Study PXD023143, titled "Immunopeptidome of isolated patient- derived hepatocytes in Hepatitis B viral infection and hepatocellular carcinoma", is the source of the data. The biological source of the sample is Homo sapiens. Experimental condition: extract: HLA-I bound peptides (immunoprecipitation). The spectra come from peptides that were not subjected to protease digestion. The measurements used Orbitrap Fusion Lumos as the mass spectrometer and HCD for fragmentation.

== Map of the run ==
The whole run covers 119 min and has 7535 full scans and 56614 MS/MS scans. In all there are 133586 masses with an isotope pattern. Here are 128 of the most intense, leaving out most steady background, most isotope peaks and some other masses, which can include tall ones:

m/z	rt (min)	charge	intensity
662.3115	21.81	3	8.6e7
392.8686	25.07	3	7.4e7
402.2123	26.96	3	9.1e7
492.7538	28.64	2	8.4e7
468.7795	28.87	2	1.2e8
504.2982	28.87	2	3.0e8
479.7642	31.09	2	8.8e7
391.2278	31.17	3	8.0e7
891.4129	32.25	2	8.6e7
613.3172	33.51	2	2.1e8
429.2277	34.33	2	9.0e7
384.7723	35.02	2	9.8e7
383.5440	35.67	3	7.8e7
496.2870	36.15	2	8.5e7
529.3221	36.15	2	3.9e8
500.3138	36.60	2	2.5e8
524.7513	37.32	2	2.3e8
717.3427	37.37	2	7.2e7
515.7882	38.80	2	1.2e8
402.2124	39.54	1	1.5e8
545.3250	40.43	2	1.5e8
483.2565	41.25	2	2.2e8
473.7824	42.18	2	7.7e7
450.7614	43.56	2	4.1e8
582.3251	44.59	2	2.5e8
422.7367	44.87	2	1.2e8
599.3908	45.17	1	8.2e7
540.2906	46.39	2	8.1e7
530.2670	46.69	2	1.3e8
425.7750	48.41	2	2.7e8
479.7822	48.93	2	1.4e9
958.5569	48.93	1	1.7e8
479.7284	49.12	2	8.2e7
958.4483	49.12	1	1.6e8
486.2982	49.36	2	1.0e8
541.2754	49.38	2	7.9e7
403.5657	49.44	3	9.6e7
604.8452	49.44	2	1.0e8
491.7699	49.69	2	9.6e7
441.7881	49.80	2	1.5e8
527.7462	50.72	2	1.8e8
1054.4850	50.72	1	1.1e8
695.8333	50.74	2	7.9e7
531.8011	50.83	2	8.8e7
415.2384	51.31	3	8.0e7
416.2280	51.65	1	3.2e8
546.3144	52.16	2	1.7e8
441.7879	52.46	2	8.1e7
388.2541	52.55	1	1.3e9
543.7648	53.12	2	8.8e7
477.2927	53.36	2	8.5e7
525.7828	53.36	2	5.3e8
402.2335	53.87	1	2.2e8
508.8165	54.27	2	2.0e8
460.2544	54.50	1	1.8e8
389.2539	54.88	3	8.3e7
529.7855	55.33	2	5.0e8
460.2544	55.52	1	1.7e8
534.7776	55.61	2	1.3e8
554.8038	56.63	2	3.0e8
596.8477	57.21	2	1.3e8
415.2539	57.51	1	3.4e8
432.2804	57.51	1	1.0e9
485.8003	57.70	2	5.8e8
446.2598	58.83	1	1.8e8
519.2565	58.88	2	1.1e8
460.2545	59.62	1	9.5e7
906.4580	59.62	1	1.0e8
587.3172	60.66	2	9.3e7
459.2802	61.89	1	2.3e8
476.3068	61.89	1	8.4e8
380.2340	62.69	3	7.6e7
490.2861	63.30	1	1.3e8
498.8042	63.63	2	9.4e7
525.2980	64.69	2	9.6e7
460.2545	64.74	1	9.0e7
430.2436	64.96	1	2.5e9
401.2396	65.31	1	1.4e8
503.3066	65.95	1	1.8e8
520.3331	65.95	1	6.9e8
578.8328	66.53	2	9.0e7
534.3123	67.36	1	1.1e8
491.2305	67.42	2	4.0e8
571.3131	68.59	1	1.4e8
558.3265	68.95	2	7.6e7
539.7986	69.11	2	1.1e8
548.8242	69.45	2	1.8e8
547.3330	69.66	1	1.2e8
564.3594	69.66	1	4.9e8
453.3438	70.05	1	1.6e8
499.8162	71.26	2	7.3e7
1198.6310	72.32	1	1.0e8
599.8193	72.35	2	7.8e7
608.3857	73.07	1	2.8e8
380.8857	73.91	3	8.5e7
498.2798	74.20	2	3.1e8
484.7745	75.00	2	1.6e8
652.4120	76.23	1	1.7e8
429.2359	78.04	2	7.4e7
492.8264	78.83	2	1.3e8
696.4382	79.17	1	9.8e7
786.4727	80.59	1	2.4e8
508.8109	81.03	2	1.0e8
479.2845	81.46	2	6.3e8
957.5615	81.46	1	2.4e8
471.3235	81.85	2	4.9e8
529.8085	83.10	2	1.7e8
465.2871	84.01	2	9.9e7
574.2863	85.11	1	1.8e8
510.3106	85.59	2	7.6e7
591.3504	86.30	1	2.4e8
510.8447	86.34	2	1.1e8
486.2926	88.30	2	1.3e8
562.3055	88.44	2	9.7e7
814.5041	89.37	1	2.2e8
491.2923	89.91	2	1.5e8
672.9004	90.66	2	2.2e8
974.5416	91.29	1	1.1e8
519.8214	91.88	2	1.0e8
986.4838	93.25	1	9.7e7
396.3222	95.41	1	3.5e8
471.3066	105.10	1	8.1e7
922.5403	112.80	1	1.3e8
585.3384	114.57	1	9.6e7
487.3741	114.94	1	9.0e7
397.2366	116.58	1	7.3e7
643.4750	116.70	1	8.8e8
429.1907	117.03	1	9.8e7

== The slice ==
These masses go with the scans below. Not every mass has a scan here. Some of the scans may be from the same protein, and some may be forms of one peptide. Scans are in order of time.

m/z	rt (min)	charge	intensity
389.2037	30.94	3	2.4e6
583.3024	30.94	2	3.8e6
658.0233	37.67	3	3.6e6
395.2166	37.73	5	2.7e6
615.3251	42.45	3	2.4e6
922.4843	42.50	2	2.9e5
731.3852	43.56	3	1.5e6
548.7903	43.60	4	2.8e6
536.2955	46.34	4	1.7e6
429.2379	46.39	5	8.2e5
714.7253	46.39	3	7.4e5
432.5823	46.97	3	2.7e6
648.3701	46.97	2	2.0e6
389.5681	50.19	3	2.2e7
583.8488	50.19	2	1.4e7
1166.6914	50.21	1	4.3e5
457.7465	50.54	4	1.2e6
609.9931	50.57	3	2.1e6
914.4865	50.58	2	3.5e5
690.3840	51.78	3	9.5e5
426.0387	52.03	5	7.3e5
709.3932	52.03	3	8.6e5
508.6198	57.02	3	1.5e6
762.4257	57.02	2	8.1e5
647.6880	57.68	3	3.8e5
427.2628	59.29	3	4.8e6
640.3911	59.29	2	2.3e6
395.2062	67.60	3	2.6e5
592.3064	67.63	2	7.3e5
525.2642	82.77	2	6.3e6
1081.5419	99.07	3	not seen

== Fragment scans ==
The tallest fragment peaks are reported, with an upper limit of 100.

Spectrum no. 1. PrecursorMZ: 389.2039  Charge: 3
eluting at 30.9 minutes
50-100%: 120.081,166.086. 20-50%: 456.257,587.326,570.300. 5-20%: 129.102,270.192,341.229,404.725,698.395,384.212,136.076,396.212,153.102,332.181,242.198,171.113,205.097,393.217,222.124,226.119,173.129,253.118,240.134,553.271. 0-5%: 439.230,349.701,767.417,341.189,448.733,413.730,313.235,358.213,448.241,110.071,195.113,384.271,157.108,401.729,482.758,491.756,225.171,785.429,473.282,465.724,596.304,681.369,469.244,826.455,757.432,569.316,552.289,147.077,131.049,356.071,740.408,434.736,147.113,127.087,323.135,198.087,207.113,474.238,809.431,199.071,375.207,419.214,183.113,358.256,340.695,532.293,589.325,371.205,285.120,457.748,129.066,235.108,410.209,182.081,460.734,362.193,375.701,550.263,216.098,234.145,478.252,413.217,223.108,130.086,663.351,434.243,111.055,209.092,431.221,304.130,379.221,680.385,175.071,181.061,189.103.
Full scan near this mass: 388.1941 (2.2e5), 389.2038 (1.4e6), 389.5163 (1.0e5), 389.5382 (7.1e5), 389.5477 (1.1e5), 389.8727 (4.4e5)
Fragment matches:
m/z 166.086: y1+
m/z 253.118: y2+
m/z 596.304: y5+
m/z 270.192: b2+
m/z 341.229: b3+
m/z 456.257: b4+
m/z 570.300: b5+
m/z 698.395: b6+
m/z 349.701: b6++
m/z 826.455: b7+
m/z 413.730: b7++
m/z 235.108: y2-H2O+
m/z 127.087: b2-NH3++
m/z 439.230: b4-NH3+
m/z 552.289: b5-H2O+
m/z 553.271: b5-NH3+
m/z 680.385: b6-H2O+
m/z 681.369: b6-NH3+
m/z 340.695: b6-H2O++
m/z 341.189: b6-NH3++
m/z 809.431: b7-NH3+
m/z 404.725: b7-H2O++
m/z 448.241: b8-H2O++
m/z 448.733: b8-NH3++
m/z 491.756: b9-H2O++
m/z 242.198: a2+
m/z 313.235: a3+
m/z 147.077: int(SS-CO)
m/z 175.071: int(SS)
m/z 198.087: int(QS-H2O)
m/z 216.098: int(QS)
m/z 371.205: int(NKQ)
m/z 120.081: immonium F
Suggested sequence: RIADNKQSSF
Confidence in the match: high
Competing matches: none
Source protein: Inter-alpha-trypsin inhibitor heavy chain H1 (ITIH1, P19827)

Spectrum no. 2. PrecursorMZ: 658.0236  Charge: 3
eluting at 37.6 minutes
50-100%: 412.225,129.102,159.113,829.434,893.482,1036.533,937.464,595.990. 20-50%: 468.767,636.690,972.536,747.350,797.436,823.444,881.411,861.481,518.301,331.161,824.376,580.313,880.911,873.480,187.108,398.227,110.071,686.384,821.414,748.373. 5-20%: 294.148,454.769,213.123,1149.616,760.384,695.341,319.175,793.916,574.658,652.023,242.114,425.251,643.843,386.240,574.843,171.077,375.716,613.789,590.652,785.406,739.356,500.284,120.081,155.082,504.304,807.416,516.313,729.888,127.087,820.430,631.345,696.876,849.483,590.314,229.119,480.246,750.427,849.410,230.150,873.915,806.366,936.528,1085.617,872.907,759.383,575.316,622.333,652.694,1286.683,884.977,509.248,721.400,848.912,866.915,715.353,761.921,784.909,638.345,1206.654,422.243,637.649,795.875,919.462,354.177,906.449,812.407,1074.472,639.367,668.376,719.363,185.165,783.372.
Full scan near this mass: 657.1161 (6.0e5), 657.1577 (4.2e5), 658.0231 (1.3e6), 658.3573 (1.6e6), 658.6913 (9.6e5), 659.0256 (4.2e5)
Fragment matches:
m/z 294.148: y2+
m/z 422.243: y3+
m/z 580.313: y5+
m/z 695.341: y6+
m/z 824.376: y7+
m/z 937.464: y8+
m/z 1036.533: y9+
m/z 1149.616: y10+
m/z 575.316: y10++
m/z 1286.683: y11+
m/z 643.843: y11++
m/z 729.888: y13++
m/z 793.916: y14++
m/z 829.434: y15++
m/z 893.482: y16++
m/z 595.990: y16+++
m/z 187.108: b2+
m/z 386.240: b4+
m/z 686.384: b7+
m/z 823.444: b8+
m/z 412.225: b8++
m/z 936.528: b9+
m/z 468.767: b9++
m/z 518.301: b10++
m/z 574.843: b11++
m/z 639.367: b12++
m/z 696.876: b13++
m/z 129.102: y1-H2O+
m/z 230.150: y2-CH4SO+
m/z 516.313: y5-CH4SO+
m/z 631.345: y6-CH4SO+
m/z 760.384: y7-CH4SO+
m/z 806.366: y7-H2O+
m/z 919.462: y8-H2O+
m/z 972.536: y9-CH4SO+
m/z 1085.617: y10-CH4SO+
m/z 761.921: y14-CH4SO++
m/z 784.909: y14-H2O++
m/z 785.406: y14-NH3++
m/z 797.436: y15-CH4SO++
m/z 820.430: y15-H2O++
m/z 861.481: y16-CH4SO++
m/z 884.977: y16-NH3++
m/z 668.376: b7-H2O+
m/z 159.113: a2+
m/z 636.690: precursor-CH4SO+++
m/z 652.023: precursor-H2O+++
m/z 110.071: immonium H
Suggested sequence: SVKAQTAHIVLEDGTKM(+15.99)K
Confidence in the match: high
Competing matches: none
Source protein: Carbamoyl-phosphate synthase [ammonia], mitochondrial (CPS1, P31327)

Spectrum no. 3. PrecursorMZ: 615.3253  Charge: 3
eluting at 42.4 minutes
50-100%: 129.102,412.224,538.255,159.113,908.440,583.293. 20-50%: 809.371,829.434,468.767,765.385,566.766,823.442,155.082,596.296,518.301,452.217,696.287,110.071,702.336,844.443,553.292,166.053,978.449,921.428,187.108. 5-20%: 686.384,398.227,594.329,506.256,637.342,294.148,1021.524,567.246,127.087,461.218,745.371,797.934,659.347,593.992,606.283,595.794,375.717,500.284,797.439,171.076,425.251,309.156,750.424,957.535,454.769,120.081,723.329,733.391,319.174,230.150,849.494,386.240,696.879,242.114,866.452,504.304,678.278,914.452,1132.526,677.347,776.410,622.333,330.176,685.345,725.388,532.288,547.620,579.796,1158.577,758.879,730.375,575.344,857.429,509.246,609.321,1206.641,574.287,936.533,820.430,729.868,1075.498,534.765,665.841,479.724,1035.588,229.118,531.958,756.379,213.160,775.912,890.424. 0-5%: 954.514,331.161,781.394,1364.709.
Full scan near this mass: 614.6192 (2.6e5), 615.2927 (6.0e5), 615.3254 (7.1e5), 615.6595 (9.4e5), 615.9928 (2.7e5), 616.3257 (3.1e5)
Against scan 2, this peptide measures about 128.09 Da lighter. The peaks in common include that scan's b4+, b7+, b8+, b8++, b9+, b9++, b10++ and b13++. Shifted by that mass: that scan's y2+ to 166.053 (y1+ here), y3+ to 294.148 (y2+ here), y5+ to 452.217 (y4+ here), y6+ to 567.246 (y5+ here), y7+ to 696.287 (y6+ here).
Fragment matches:
m/z 166.053: y1+
m/z 294.148: y2+
m/z 452.217: y4+
m/z 567.246: y5+
m/z 696.287: y6+
m/z 809.371: y7+
m/z 908.440: y8+
m/z 1021.524: y9+
m/z 1158.577: y10+
m/z 579.796: y10++
m/z 665.841: y12++
m/z 729.868: y13++
m/z 765.385: y14++
m/z 829.434: y15++
m/z 553.292: y15+++
m/z 187.108: b2+
m/z 386.240: b4+
m/z 686.384: b7+
m/z 823.442: b8+
m/z 412.224: b8++
m/z 936.533: b9+
m/z 468.767: b9++
m/z 1035.588: b10+
m/z 518.301: b10++
m/z 696.879: b13++
m/z 725.388: b14++
m/z 775.912: b15++
m/z 230.150: y2-CH4SO+
m/z 678.278: y6-H2O+
m/z 745.371: y7-CH4SO+
m/z 844.443: y8-CH4SO+
m/z 890.424: y8-H2O+
m/z 733.391: y14-CH4SO++
m/z 756.379: y14-H2O++
m/z 797.439: y15-CH4SO++
m/z 820.430: y15-H2O++
m/z 159.113: a2+
m/z 593.992: precursor-CH4SO+++
m/z 609.321: precursor-H2O+++
m/z 213.160: int(IV)
m/z 110.071: immonium H
m/z 594.329: precursor-CH4SO+++ 13C
m/z 730.375: y13++ 13C
m/z 776.410: b15++ 13C
m/z 797.934: y15-CH4SO++ 13C
Suggested sequence: SVKAQTAHIVLEDGTKM(+15.99)
Confidence in the match: high
Competing matches: none
Source protein: Carbamoyl-phosphate synthase [ammonia], mitochondrial (CPS1, P31327)

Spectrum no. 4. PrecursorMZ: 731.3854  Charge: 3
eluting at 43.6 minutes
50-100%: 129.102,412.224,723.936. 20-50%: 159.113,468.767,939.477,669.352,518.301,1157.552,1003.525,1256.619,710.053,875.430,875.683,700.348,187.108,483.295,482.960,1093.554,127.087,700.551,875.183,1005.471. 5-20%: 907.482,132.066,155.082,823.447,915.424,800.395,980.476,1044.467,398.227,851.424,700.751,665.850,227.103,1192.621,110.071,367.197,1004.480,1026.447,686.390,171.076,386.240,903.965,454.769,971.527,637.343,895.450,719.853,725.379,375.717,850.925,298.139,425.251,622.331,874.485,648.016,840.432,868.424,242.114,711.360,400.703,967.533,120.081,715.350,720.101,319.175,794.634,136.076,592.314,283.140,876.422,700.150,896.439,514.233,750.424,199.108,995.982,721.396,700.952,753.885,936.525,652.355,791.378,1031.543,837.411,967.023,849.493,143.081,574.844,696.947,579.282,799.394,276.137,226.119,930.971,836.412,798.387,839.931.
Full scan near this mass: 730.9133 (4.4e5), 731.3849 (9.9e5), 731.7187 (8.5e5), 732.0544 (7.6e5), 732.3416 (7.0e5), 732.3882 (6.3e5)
Compared with scan 2, the neutral mass is about 220.09 Da heavier. Recurring here: that scan's b4+, b7+, b8+, b8++, b9+, b9++, b10++ and b11++. Moved by the same mass: scan 2's y2+ to 514.233 (y4+ here), y5+ to 800.395 (y7+ here), y6+ to 915.424 (y8+ here), y7+ to 1044.467 (y9+ here), y8+ to 1157.552 (y10+ here).
Fragment matches:
m/z 367.197: y3+
m/z 514.233: y4+
m/z 800.395: y7+
m/z 400.703: y7++
m/z 915.424: y8+
m/z 1044.467: y9+
m/z 1157.552: y10+
m/z 579.282: y10++
m/z 1256.619: y11+
m/z 753.885: y13++
m/z 839.931: y15++
m/z 903.965: y16++
m/z 939.477: y17++
m/z 1003.525: y18++
m/z 187.108: b2+
m/z 386.240: b4+
m/z 686.390: b7+
m/z 823.447: b8+
m/z 412.224: b8++
m/z 936.525: b9+
m/z 468.767: b9++
m/z 518.301: b10++
m/z 574.844: b11++
m/z 851.424: y8-CH4SO+
m/z 980.476: y9-CH4SO+
m/z 1093.554: y10-CH4SO+
m/z 1192.621: y11-CH4SO+
m/z 895.450: y16-NH3++
m/z 907.482: y17-CH4SO++
m/z 930.971: y17-NH3++
m/z 971.527: y18-CH4SO++
m/z 669.352: b7-NH3+
m/z 159.113: a2+
m/z 710.053: precursor-CH4SO+++
m/z 110.071: immonium H
m/z 136.076: immonium Y
m/z 840.432: y15++ 13C
Suggested sequence: SVKAQTAHIVLEDGTKM(+15.99)KGY
Confidence in the match: high
Competing matches: none
Source protein: Carbamoyl-phosphate synthase [ammonia], mitochondrial (CPS1, P31327)

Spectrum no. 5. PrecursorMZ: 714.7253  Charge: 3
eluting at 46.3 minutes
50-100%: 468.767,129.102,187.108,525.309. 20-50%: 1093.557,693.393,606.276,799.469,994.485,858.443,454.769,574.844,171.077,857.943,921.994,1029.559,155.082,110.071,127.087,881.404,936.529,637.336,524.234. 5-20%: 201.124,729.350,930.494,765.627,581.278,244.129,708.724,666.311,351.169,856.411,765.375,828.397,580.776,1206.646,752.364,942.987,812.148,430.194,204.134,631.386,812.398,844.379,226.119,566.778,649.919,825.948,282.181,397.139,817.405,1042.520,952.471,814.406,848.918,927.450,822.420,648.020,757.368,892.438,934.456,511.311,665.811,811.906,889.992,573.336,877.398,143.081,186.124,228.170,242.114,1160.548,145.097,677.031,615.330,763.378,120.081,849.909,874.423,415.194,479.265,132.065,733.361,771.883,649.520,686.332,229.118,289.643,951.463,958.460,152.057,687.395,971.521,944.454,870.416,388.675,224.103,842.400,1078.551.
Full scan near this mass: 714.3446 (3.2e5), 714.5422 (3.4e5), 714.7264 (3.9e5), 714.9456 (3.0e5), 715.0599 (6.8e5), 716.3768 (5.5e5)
Fragment matches:
m/z 204.134: y2+
m/z 351.169: y3+
m/z 479.265: y4+
m/z 637.336: y6+
m/z 752.364: y7+
m/z 881.404: y8+
m/z 994.485: y9+
m/z 1093.557: y10+
m/z 1206.646: y11+
m/z 822.420: y15++
m/z 857.943: y16++
m/z 921.994: y17++
m/z 971.521: y18++
m/z 648.020: y18+++
m/z 677.031: y19+++
m/z 201.124: b2+
m/z 799.469: b8+
m/z 936.529: b9+
m/z 468.767: b9++
m/z 525.309: b10++
m/z 574.844: b11++
m/z 631.386: b12++
m/z 186.124: y2-H2O+
m/z 187.108: y2-NH3+
m/z 573.336: y6-CH4SO+
m/z 817.405: y8-CH4SO+
m/z 930.494: y9-CH4SO+
m/z 1029.559: y10-CH4SO+
m/z 825.948: y16-CH4SO++
m/z 889.992: y17-CH4SO++
m/z 282.181: b3-H2O+
m/z 687.395: b13-NH3++
m/z 693.393: precursor-CH4SO+++
m/z 708.724: precursor-H2O+++
m/z 110.071: immonium H
m/z 858.443: y16++ 13C
Suggested sequence: LSVKAQTAHIVLEDGTKM(+15.99)KG
Confidence in the match: high
Competing matches: none
Source protein: Carbamoyl-phosphate synthase [ammonia], mitochondrial (CPS1, P31327)

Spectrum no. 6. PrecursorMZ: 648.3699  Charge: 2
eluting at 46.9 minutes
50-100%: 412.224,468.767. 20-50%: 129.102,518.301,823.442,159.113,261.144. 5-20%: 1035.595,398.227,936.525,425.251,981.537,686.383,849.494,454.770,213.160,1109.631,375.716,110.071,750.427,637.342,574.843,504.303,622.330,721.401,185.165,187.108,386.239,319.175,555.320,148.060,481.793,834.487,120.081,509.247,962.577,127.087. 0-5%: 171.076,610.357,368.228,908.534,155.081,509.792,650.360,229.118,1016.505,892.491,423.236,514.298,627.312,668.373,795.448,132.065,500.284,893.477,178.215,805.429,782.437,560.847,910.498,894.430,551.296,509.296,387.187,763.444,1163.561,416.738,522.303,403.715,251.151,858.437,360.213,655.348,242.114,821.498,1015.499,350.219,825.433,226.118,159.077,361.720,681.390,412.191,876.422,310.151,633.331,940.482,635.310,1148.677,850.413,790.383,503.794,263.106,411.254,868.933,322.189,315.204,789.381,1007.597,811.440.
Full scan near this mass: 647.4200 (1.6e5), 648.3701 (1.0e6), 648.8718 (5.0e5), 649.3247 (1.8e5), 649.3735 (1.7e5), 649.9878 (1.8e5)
Against scan 3, the neutral mass is about 548.23 Da lighter. Recurring here: that scan's b4+, b7+, b8+, b8++, b9+, b9++, b10+ and b10++. Moved by the same mass, divided by the ion's charge: that scan's y6+ to 148.060 (y1+ here), y7+ to 261.144 (y2+ here), y8+ to 360.213 (y3+ here), y10+ to 610.357 (y5+ here), y15++ to 555.320 (y10++ here).
Fragment matches:
m/z 148.060: y1+
m/z 261.144: y2+
m/z 360.213: y3+
m/z 610.357: y5+
m/z 681.390: y6+
m/z 782.437: y7+
m/z 910.498: y8+
m/z 981.537: y9+
m/z 1109.631: y10+
m/z 555.320: y10++
m/z 187.108: b2+
m/z 315.204: b3+
m/z 386.239: b4+
m/z 514.298: b5+
m/z 686.383: b7+
m/z 823.442: b8+
m/z 412.224: b8++
m/z 936.525: b9+
m/z 468.767: b9++
m/z 1035.595: b10+
m/z 518.301: b10++
m/z 1148.677: b11+
m/z 574.843: b11++
m/z 892.491: y8-H2O+
m/z 893.477: y8-NH3+
m/z 368.228: b4-H2O+
m/z 668.373: b7-H2O+
m/z 805.429: b8-H2O+
m/z 403.715: b8-NH3++
m/z 509.296: b10-H2O++
m/z 509.792: b10-NH3++
m/z 159.113: a2+
m/z 795.448: a8+
m/z 908.534: a9+
m/z 1007.597: a10+
m/z 185.165: int(IV-CO)
m/z 213.160: int(IV)
m/z 251.151: int(HI)
m/z 310.151: int(TAH)
m/z 322.189: int(AHI)
m/z 350.219: int(HIV)
m/z 423.236: int(TAHI)
m/z 110.071: immonium H
Suggested sequence: SVKAQTAHIVLE
Confidence in the match: high
Competing matches: none
Source protein: Carbamoyl-phosphate synthase [ammonia], mitochondrial (CPS1, P31327)

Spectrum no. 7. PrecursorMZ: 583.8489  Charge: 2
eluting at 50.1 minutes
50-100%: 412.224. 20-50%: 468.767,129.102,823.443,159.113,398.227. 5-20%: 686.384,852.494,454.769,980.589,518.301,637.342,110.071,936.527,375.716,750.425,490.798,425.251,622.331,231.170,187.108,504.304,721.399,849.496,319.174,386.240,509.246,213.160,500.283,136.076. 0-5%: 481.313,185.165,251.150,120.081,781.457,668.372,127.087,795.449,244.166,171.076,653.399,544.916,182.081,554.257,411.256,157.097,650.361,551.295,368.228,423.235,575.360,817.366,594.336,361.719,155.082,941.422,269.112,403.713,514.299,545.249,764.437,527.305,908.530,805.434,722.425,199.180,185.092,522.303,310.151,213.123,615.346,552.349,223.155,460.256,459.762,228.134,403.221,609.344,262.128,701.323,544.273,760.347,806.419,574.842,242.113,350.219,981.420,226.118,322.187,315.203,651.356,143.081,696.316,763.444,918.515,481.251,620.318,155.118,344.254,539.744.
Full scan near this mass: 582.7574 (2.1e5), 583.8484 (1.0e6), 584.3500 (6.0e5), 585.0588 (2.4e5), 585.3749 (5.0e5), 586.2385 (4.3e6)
Compared with scan 6, the neutral mass is about 129.04 Da lighter. Shared peaks include scan 6's b4+, b5+, b7+, b8+, b8++, b9+, b9++ and b10++. Moved by the same mass: that scan's y3+ to 231.170 (y2+ here), y5+ to 481.313 (y4+ here), y6+ to 552.349 (y5+ here), y7+ to 653.399 (y6+ here), y8+ to 781.457 (y7+ here).
Fragment matches:
m/z 231.170: y2+
m/z 344.254: y3+
m/z 481.313: y4+
m/z 552.349: y5+
m/z 653.399: y6+
m/z 781.457: y7+
m/z 852.494: y8+
m/z 980.589: y9+
m/z 490.798: y9++
m/z 187.108: b2+
m/z 315.203: b3+
m/z 386.240: b4+
m/z 514.299: b5+
m/z 615.346: b6+
m/z 686.384: b7+
m/z 823.443: b8+
m/z 412.224: b8++
m/z 936.527: b9+
m/z 468.767: b9++
m/z 518.301: b10++
m/z 213.160: y2-H2O+
m/z 763.444: y7-H2O+
m/z 764.437: y7-NH3+
m/z 368.228: b4-H2O+
m/z 668.372: b7-H2O+
m/z 805.434: b8-H2O+
m/z 806.419: b8-NH3+
m/z 403.221: b8-H2O++
m/z 403.713: b8-NH3++
m/z 918.515: b9-H2O+
m/z 459.762: b9-H2O++
m/z 460.256: b9-NH3++
m/z 159.113: a2+
m/z 795.449: a8+
m/z 908.530: a9+
m/z 574.842: precursor-H2O++
m/z 223.155: int(HI-CO)
m/z 251.150: int(HI)
m/z 310.151: int(TAH)
m/z 322.187: int(AHI)
m/z 350.219: int(HIV)
m/z 423.235: int(TAHI)
m/z 110.071: immonium H
Suggested sequence: SVKAQTAHIVL
Confidence in the match: high
Competing matches: none
Source protein: Carbamoyl-phosphate synthase [ammonia], mitochondrial (CPS1, P31327)

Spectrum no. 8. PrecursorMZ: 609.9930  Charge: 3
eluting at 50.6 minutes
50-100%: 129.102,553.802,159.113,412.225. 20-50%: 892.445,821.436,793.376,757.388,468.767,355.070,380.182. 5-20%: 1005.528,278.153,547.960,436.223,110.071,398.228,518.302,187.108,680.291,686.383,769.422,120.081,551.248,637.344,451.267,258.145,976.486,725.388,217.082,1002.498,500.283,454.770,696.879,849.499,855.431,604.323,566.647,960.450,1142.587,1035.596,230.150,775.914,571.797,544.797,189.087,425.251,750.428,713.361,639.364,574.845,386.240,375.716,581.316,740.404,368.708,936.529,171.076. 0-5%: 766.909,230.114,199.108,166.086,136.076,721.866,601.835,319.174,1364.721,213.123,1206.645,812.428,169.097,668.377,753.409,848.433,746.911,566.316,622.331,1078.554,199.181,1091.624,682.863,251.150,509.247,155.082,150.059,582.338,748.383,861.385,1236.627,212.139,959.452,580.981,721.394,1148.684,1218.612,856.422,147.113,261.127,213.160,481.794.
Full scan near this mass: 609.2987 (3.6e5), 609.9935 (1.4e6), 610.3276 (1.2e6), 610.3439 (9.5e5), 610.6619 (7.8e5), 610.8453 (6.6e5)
Relative to scan 3, the neutral mass is about 16.00 Da lighter. Recurring here: scan 3's b8++, b9+, b9++, b10+, b10++, b13++, b14++ and b15++. Moved by the same mass: that scan's y1+ to 150.059, y2+ to 278.153, y4+ to 436.223, y5+ to 551.248, y6+ to 680.291.
Fragment matches:
m/z 150.059: y1+
m/z 278.153: y2+
m/z 436.223: y4+
m/z 551.248: y5+
m/z 680.291: y6+
m/z 793.376: y7+
m/z 892.445: y8+
m/z 1005.528: y9+
m/z 1142.587: y10+
m/z 571.797: y10++
m/z 721.866: y13++
m/z 757.388: y14++
m/z 821.436: y15++
m/z 547.960: y15+++
m/z 580.981: y16+++
m/z 187.108: b2+
m/z 386.240: b4+
m/z 686.383: b7+
m/z 412.225: b8++
m/z 936.529: b9+
m/z 468.767: b9++
m/z 1035.596: b10+
m/z 518.302: b10++
m/z 1148.684: b11+
m/z 574.845: b11++
m/z 639.364: b12++
m/z 696.879: b13++
m/z 725.388: b14++
m/z 775.914: b15++
m/z 261.127: y2-NH3+
m/z 713.361: y13-NH3++
m/z 748.383: y14-H2O++
m/z 812.428: y15-H2O++
m/z 169.097: b2-H2O+
m/z 668.377: b7-H2O+
m/z 766.909: b15-H2O++
m/z 159.113: a2+
m/z 604.323: precursor-NH3+++
m/z 212.139: int(TK-H2O)
m/z 213.160: int(IV)
m/z 230.114: int(QT)
m/z 230.150: int(TK)
m/z 251.150: int(HI)
m/z 110.071: immonium H
m/z 581.316: y16+++ 13C
Suggested sequence: SVKAQTAHIVLEDGTKM
Confidence in the match: high
Competing matches: none
Source protein: Carbamoyl-phosphate synthase [ammonia], mitochondrial (CPS1, P31327)

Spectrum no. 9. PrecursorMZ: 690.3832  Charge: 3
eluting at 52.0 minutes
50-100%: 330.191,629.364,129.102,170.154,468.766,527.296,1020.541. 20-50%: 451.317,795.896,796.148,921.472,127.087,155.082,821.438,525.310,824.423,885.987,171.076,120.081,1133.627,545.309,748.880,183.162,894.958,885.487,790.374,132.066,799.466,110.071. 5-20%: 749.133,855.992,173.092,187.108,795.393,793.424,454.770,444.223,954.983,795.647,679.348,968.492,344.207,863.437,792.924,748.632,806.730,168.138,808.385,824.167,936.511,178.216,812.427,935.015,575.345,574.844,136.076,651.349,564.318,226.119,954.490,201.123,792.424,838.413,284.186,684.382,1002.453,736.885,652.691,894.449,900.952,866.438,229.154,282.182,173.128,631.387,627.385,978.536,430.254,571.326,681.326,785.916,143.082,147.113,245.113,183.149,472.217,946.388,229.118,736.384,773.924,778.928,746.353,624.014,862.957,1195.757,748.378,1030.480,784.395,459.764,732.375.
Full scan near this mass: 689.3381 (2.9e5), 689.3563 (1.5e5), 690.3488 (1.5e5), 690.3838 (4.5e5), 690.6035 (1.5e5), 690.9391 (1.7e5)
Relative to scan 5, this peptide measures about 73.03 Da lighter. Recurring here: scan 5's b2+, b8+, b9++, b10++, b11++ and b12++. Moved by the same mass: that scan's y6+ to 564.318 (y5+ here), y7+ to 679.348 (y6+ here), y8+ to 808.385 (y7+ here), y9+ to 921.472 (y8+ here), y10+ to 1020.541 (y9+ here).
Fragment matches:
m/z 147.113: y1+
m/z 564.318: y5+
m/z 679.348: y6+
m/z 808.385: y7+
m/z 921.472: y8+
m/z 1020.541: y9+
m/z 1133.627: y10+
m/z 785.916: y14++
m/z 821.438: y15++
m/z 885.487: y16++
m/z 935.015: y17++
m/z 978.536: y18++
m/z 652.691: y18+++
m/z 201.123: b2+
m/z 627.385: b6+
m/z 799.466: b8+
m/z 468.766: b9++
m/z 525.310: b10++
m/z 574.844: b11++
m/z 631.387: b12++
m/z 129.102: y1-H2O+
m/z 790.374: y7-H2O+
m/z 812.427: y15-H2O++
m/z 282.182: b3-H2O+
m/z 459.764: b9-H2O++
m/z 173.128: a2+
m/z 684.382: precursor-H2O+++
m/z 110.071: immonium H
m/z 575.345: b11++ 13C
m/z 885.987: y16++ 13C
Suggested sequence: LSVKAQTAHIVLEDGTKMK
Confidence in the match: high
Competing matches: none
Source protein: Carbamoyl-phosphate synthase [ammonia], mitochondrial (CPS1, P31327)

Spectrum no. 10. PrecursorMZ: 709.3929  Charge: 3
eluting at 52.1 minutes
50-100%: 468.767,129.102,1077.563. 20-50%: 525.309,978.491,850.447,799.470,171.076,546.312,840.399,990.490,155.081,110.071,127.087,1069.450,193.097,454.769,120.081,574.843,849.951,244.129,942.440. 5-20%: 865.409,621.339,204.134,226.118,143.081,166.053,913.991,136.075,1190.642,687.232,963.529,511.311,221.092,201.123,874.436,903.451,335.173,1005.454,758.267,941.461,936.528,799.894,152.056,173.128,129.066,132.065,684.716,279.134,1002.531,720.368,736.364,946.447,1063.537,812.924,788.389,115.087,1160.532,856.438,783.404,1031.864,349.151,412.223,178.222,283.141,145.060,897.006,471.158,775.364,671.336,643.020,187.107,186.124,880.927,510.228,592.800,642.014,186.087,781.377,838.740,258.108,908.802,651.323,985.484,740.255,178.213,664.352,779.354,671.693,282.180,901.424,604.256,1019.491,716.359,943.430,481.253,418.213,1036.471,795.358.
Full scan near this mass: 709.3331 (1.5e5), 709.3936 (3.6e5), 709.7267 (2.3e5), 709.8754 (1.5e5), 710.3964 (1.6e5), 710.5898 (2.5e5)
Relative to scan 5, the neutral mass is about 16.00 Da lighter. Recurring here: scan 5's b2+, b8+, b9+, b9++, b10++, b11++ and y2+. Moved by the same mass: scan 5's y3+ to 335.173, y6+ to 621.339, y7+ to 736.364, y8+ to 865.409, y9+ to 978.491.
Fragment matches:
m/z 204.134: y2+
m/z 335.173: y3+
m/z 621.339: y6+
m/z 736.364: y7+
m/z 865.409: y8+
m/z 978.491: y9+
m/z 1077.563: y10+
m/z 1190.642: y11+
m/z 664.352: y12++
m/z 849.951: y16++
m/z 913.991: y17++
m/z 963.529: y18++
m/z 201.123: b2+
m/z 799.470: b8+
m/z 936.528: b9+
m/z 468.767: b9++
m/z 525.309: b10++
m/z 574.843: b11++
m/z 186.124: y2-H2O+
m/z 187.107: y2-NH3+
m/z 546.312: y5-H2O+
m/z 282.180: b3-H2O+
m/z 173.128: a2+
m/z 418.213: int(GTKM)
m/z 110.071: immonium H
m/z 850.447: y16++ 13C
Suggested sequence: LSVKAQTAHIVLEDGTKMKG
Confidence in the match: high
Competing matches: none
Source protein: Carbamoyl-phosphate synthase [ammonia], mitochondrial (CPS1, P31327)

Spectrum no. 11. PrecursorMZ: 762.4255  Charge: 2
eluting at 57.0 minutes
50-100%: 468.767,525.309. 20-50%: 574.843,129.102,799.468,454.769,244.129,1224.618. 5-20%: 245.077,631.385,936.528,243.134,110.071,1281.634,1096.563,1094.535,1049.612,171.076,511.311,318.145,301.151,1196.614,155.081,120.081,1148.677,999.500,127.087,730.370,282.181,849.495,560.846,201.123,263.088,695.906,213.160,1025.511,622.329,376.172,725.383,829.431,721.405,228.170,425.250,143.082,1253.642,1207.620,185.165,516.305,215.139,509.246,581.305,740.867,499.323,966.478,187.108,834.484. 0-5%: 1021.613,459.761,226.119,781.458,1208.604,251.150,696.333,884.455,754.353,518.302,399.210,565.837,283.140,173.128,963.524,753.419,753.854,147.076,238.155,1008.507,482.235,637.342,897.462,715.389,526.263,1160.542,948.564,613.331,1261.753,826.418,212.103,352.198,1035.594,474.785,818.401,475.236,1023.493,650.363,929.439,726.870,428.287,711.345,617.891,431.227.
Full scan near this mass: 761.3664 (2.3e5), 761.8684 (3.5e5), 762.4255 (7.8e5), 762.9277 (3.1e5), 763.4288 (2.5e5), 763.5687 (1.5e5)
Against scan 9, this peptide measures about 545.29 Da lighter. Recurring here: scan 9's b2+, b8+, b9++, b10++, b11++ and b12++. Shifted by that mass: scan 9's y7+ to 263.088 (y2+ here), y8+ to 376.172 (y3+ here).
Fragment matches:
m/z 263.088: y2+
m/z 376.172: y3+
m/z 475.236: y4+
m/z 725.383: y6+
m/z 897.462: y8+
m/z 1096.563: y10+
m/z 201.123: b2+
m/z 428.287: b4+
m/z 499.323: b5+
m/z 799.468: b8+
m/z 936.528: b9+
m/z 468.767: b9++
m/z 1049.612: b10+
m/z 525.309: b10++
m/z 1148.677: b11+
m/z 574.843: b11++
m/z 1261.753: b12+
m/z 631.385: b12++
m/z 695.906: b13++
m/z 245.077: y2-H2O+
m/z 1008.507: y9-NH3+
m/z 282.181: b3-H2O+
m/z 781.458: b8-H2O+
m/z 459.761: b9-H2O++
m/z 516.305: b10-H2O++
m/z 565.837: b11-H2O++
m/z 173.128: a2+
m/z 1021.613: a10+
m/z 753.419: precursor-H2O++
m/z 185.165: int(IV-CO)
m/z 187.108: int(SV)
m/z 213.160: int(IV)
m/z 215.139: int(LE-CO)
m/z 228.170: int(VK)
m/z 243.134: int(LE)
m/z 251.150: int(HI)
m/z 283.140: int(AQT-H2O)
m/z 301.151: int(AQT)
m/z 110.071: immonium H
Suggested sequence: LSVKAQTAHIVLED
Confidence in the match: high
Competing matches: none
Source protein: Carbamoyl-phosphate synthase [ammonia], mitochondrial (CPS1, P31327)

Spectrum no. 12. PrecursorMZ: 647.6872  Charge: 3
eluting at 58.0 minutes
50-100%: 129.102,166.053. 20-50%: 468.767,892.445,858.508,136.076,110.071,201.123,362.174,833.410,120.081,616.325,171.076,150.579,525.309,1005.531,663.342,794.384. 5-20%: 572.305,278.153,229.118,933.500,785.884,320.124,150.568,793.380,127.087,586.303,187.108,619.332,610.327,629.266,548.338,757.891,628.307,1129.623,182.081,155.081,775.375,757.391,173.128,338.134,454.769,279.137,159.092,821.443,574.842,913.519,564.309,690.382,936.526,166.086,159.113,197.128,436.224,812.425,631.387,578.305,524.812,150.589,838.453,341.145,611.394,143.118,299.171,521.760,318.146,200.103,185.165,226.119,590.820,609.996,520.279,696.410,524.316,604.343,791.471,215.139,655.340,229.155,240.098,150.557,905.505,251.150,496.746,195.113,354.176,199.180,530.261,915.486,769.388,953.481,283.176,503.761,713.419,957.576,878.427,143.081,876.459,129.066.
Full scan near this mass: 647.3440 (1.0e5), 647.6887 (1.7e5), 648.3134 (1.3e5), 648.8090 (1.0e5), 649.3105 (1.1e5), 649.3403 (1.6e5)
Compared with scan 8, this peptide measures about 113.08 Da heavier. Recurring here: that scan's y2+, y4+, y7+, y8+, y9+, y14++ and y15++. Shifted by that mass, divided by the ion's charge: scan 8's b8++ to 468.767 (b9++ here), b9++ to 525.309 (b10++ here), b10++ to 574.842 (b11++ here), b11++ to 631.387 (b12++ here).
Fragment matches:
m/z 278.153: y2+
m/z 436.224: y4+
m/z 793.380: y7+
m/z 892.445: y8+
m/z 1005.531: y9+
m/z 757.391: y14++
m/z 821.443: y15++
m/z 609.996: y17+++
m/z 201.123: b2+
m/z 936.526: b9+
m/z 468.767: b9++
m/z 525.309: b10++
m/z 574.842: b11++
m/z 631.387: b12++
m/z 362.174: y3-NH3+
m/z 775.375: y7-H2O+
m/z 812.425: y15-H2O++
m/z 173.128: a2+
m/z 110.071: immonium H
m/z 610.327: y17+++ 13C
m/z 757.891: y14++ 13C
Suggested sequence: LSVKAQTAHIVLEDGTKM
Confidence in the match: high
Competing matches: none
Source protein: Carbamoyl-phosphate synthase [ammonia], mitochondrial (CPS1, P31327)

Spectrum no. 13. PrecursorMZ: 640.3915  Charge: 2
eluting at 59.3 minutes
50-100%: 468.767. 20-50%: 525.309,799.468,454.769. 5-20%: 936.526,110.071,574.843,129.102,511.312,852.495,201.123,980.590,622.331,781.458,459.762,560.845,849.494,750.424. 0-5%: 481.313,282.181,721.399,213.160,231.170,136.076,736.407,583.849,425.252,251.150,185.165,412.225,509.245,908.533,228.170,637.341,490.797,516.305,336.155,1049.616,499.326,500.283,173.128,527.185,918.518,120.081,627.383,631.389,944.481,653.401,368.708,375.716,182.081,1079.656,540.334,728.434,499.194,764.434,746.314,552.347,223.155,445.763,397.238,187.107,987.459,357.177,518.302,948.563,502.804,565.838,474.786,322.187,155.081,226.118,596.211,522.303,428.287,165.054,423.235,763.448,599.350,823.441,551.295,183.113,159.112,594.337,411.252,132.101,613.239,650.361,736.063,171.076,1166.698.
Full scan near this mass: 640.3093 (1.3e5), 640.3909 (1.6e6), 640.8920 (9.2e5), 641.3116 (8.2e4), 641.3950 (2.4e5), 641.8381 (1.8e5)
Against scan 7, this peptide measures about 113.09 Da heavier. Recurring here: that scan's y2+, y4+, y5+, y6+, y7+, y8+, y9+ and y9++. Moved by the same mass: scan 7's b3+ to 428.287 (b4+ here), b4+ to 499.326 (b5+ here), b5+ to 627.383 (b6+ here), b6+ to 728.434 (b7+ here), b7+ to 799.468 (b8+ here).
Fragment matches:
m/z 132.101: y1+
m/z 231.170: y2+
m/z 481.313: y4+
m/z 552.347: y5+
m/z 653.401: y6+
m/z 781.458: y7+
m/z 852.495: y8+
m/z 980.590: y9+
m/z 490.797: y9++
m/z 1079.656: y10+
m/z 540.334: y10++
m/z 1166.698: y11+
m/z 583.849: y11++
m/z 201.123: b2+
m/z 428.287: b4+
m/z 499.326: b5+
m/z 627.383: b6+
m/z 728.434: b7+
m/z 799.468: b8+
m/z 936.526: b9+
m/z 468.767: b9++
m/z 1049.616: b10+
m/z 525.309: b10++
m/z 574.843: b11++
m/z 213.160: y2-H2O+
m/z 763.448: y7-H2O+
m/z 764.434: y7-NH3+
m/z 183.113: b2-H2O+
m/z 282.181: b3-H2O+
m/z 918.518: b9-H2O+
m/z 459.762: b9-H2O++
m/z 516.305: b10-H2O++
m/z 565.838: b11-H2O++
m/z 173.128: a2+
m/z 908.533: a9+
m/z 631.389: precursor-H2O++
m/z 159.112: int(SV-CO)
m/z 187.107: int(SV)
m/z 223.155: int(HI-CO)
m/z 228.170: int(VK)
m/z 251.150: int(HI)
m/z 322.187: int(AHI)
m/z 423.235: int(TAHI)
m/z 110.071: immonium H
Suggested sequence: LSVKAQTAHIVL
Confidence in the match: high
Competing matches: none
Source protein: Carbamoyl-phosphate synthase [ammonia], mitochondrial (CPS1, P31327)

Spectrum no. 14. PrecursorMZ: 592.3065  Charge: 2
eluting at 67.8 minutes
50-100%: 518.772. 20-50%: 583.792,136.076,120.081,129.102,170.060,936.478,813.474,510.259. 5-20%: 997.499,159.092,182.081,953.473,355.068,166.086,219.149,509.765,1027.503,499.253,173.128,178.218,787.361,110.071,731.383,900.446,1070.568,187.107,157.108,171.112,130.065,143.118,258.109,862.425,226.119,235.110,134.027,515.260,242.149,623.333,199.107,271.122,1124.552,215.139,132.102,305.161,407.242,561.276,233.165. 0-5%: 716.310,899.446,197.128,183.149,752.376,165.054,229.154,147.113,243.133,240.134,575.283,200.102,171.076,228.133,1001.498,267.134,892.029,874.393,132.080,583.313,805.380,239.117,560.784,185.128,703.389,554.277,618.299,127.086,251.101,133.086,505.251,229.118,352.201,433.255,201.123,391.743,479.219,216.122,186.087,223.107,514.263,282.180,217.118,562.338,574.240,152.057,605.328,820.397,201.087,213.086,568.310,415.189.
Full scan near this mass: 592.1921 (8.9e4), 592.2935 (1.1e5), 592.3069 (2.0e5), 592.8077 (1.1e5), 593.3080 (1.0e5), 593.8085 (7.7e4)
Fragment matches:
m/z 166.086: y1+
m/z 623.333: y5+
m/z 752.376: y6+
m/z 899.446: y7+
m/z 1027.503: y8+
m/z 561.276: b4+
m/z 618.299: b5+
m/z 731.383: b6+
m/z 862.425: b7+
m/z 509.765: b8++
m/z 305.161: y2-NH3+
m/z 505.251: y8-H2O++
m/z 1001.498: b8-NH3+
m/z 703.389: a6+
m/z 583.792: precursor-NH3++
m/z 120.081: immonium F
Suggested sequence: RQFEGLMRF
Confidence in the match: high
Competing matches: none
Source protein: Two pore channel protein 1 (TPCN1, Q9ULQ1)

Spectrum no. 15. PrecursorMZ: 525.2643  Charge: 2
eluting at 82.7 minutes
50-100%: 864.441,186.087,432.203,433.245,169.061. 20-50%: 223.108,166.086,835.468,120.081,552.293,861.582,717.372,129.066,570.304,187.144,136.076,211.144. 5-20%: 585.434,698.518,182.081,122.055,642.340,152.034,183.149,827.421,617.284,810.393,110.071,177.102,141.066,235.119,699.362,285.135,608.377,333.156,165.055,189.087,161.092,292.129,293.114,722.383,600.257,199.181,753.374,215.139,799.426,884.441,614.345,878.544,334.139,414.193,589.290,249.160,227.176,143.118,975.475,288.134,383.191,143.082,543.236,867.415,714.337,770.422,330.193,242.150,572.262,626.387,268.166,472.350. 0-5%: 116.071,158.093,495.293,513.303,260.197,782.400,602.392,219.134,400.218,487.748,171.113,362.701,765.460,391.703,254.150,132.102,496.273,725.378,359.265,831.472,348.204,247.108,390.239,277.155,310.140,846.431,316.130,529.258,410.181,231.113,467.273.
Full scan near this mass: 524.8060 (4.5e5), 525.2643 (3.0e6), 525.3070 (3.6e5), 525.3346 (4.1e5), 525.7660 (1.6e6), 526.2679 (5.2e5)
Fragment matches:
m/z 166.086: y1+
m/z 223.108: y2+
m/z 433.245: y4+
m/z 570.304: y5+
m/z 717.372: y6+
m/z 864.441: y7+
m/z 186.087: b2+
m/z 333.156: b3+
m/z 617.284: b5+
m/z 714.337: b6+
m/z 827.421: b7+
m/z 884.441: b8+
m/z 975.475: y8-NH3+
m/z 169.061: b2-NH3+
m/z 316.130: b3-NH3+
m/z 600.257: b5-NH3+
m/z 810.393: b7-NH3+
m/z 867.415: b8-NH3+
m/z 158.093: a2+
m/z 589.290: a5+
m/z 799.426: a7+
m/z 143.118: int(IG-CO)
m/z 171.113: int(IG)
m/z 183.149: int(PI-CO)
m/z 211.144: int(PI)
m/z 235.119: int(HP)
m/z 268.166: int(PIG)
m/z 285.135: int(FH)
m/z 348.204: int(HPI)
m/z 432.203: int(FFH)
m/z 529.258: int(FFHP)
m/z 110.071: immonium H
m/z 120.081: immonium F
Suggested sequence: GQFFHPIGF
Confidence in the match: high
Competing matches: none
Source protein: Inter-alpha-trypsin inhibitor heavy chain H1 (ITIH1, P19827)

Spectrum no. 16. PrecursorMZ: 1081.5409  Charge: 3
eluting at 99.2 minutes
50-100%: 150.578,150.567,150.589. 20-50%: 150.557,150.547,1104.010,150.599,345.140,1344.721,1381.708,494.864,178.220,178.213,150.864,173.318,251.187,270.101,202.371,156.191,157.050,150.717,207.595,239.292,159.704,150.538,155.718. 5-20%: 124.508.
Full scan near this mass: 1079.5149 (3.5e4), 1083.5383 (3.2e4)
Fragment matches: none made
Suggested sequence: no reliable match

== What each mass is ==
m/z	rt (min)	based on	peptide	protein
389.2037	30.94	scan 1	RIADNKQSSF	ITIH1
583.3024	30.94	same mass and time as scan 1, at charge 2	RIADNKQSSF	ITIH1
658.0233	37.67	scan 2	SVKAQTAHIVLEDGTKM(+15.99)K	CPS1
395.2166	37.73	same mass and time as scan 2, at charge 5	SVKAQTAHIVLEDGTKM(+15.99)K	CPS1
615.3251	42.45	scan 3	SVKAQTAHIVLEDGTKM(+15.99)	CPS1
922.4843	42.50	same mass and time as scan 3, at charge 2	SVKAQTAHIVLEDGTKM(+15.99)	CPS1
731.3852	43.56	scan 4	SVKAQTAHIVLEDGTKM(+15.99)KGY	CPS1
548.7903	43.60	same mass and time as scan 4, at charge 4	SVKAQTAHIVLEDGTKM(+15.99)KGY	CPS1
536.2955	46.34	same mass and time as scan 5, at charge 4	LSVKAQTAHIVLEDGTKM(+15.99)KG	CPS1
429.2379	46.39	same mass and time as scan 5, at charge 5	LSVKAQTAHIVLEDGTKM(+15.99)KG	CPS1
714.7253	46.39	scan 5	LSVKAQTAHIVLEDGTKM(+15.99)KG	CPS1
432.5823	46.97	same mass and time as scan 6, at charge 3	SVKAQTAHIVLE	CPS1
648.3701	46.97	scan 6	SVKAQTAHIVLE	CPS1
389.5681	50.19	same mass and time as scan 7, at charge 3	SVKAQTAHIVL	CPS1
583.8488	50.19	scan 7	SVKAQTAHIVL	CPS1
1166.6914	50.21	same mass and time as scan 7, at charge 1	SVKAQTAHIVL	CPS1
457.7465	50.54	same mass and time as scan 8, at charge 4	SVKAQTAHIVLEDGTKM	CPS1
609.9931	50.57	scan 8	SVKAQTAHIVLEDGTKM	CPS1
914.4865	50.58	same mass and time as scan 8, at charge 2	SVKAQTAHIVLEDGTKM	CPS1
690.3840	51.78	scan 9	LSVKAQTAHIVLEDGTKMK	CPS1
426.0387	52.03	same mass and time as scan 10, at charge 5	LSVKAQTAHIVLEDGTKMKG	CPS1
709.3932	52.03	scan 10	LSVKAQTAHIVLEDGTKMKG	CPS1
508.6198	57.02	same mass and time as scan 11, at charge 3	LSVKAQTAHIVLED	CPS1
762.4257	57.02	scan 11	LSVKAQTAHIVLED	CPS1
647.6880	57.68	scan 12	LSVKAQTAHIVLEDGTKM	CPS1
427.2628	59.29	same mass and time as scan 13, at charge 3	LSVKAQTAHIVL	CPS1
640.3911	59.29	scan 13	LSVKAQTAHIVL	CPS1
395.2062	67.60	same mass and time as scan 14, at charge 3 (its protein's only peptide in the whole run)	RQFEGLMRF	TPCN1 (rests on one peptide)
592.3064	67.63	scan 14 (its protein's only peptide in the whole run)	RQFEGLMRF	TPCN1 (rests on one peptide)
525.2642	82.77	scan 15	GQFFHPIGF	ITIH1
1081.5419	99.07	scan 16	unlabelled	-

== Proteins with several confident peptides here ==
- Scans 1 and 15: 2 peptides of Inter-alpha-trypsin inhibitor heavy chain H1 (ITIH1, P19827). These scans cover residues 514-523 and 832-840 of its 911 residues.
- Scans 2, 3, 4, 5, 6, 7, 8, 9, 10, 11, 12 and 13: 10 peptides of Carbamoyl-phosphate synthase [ammonia], mitochondrial (CPS1, P31327). These scans cover residues 39-59 of its 1500 residues.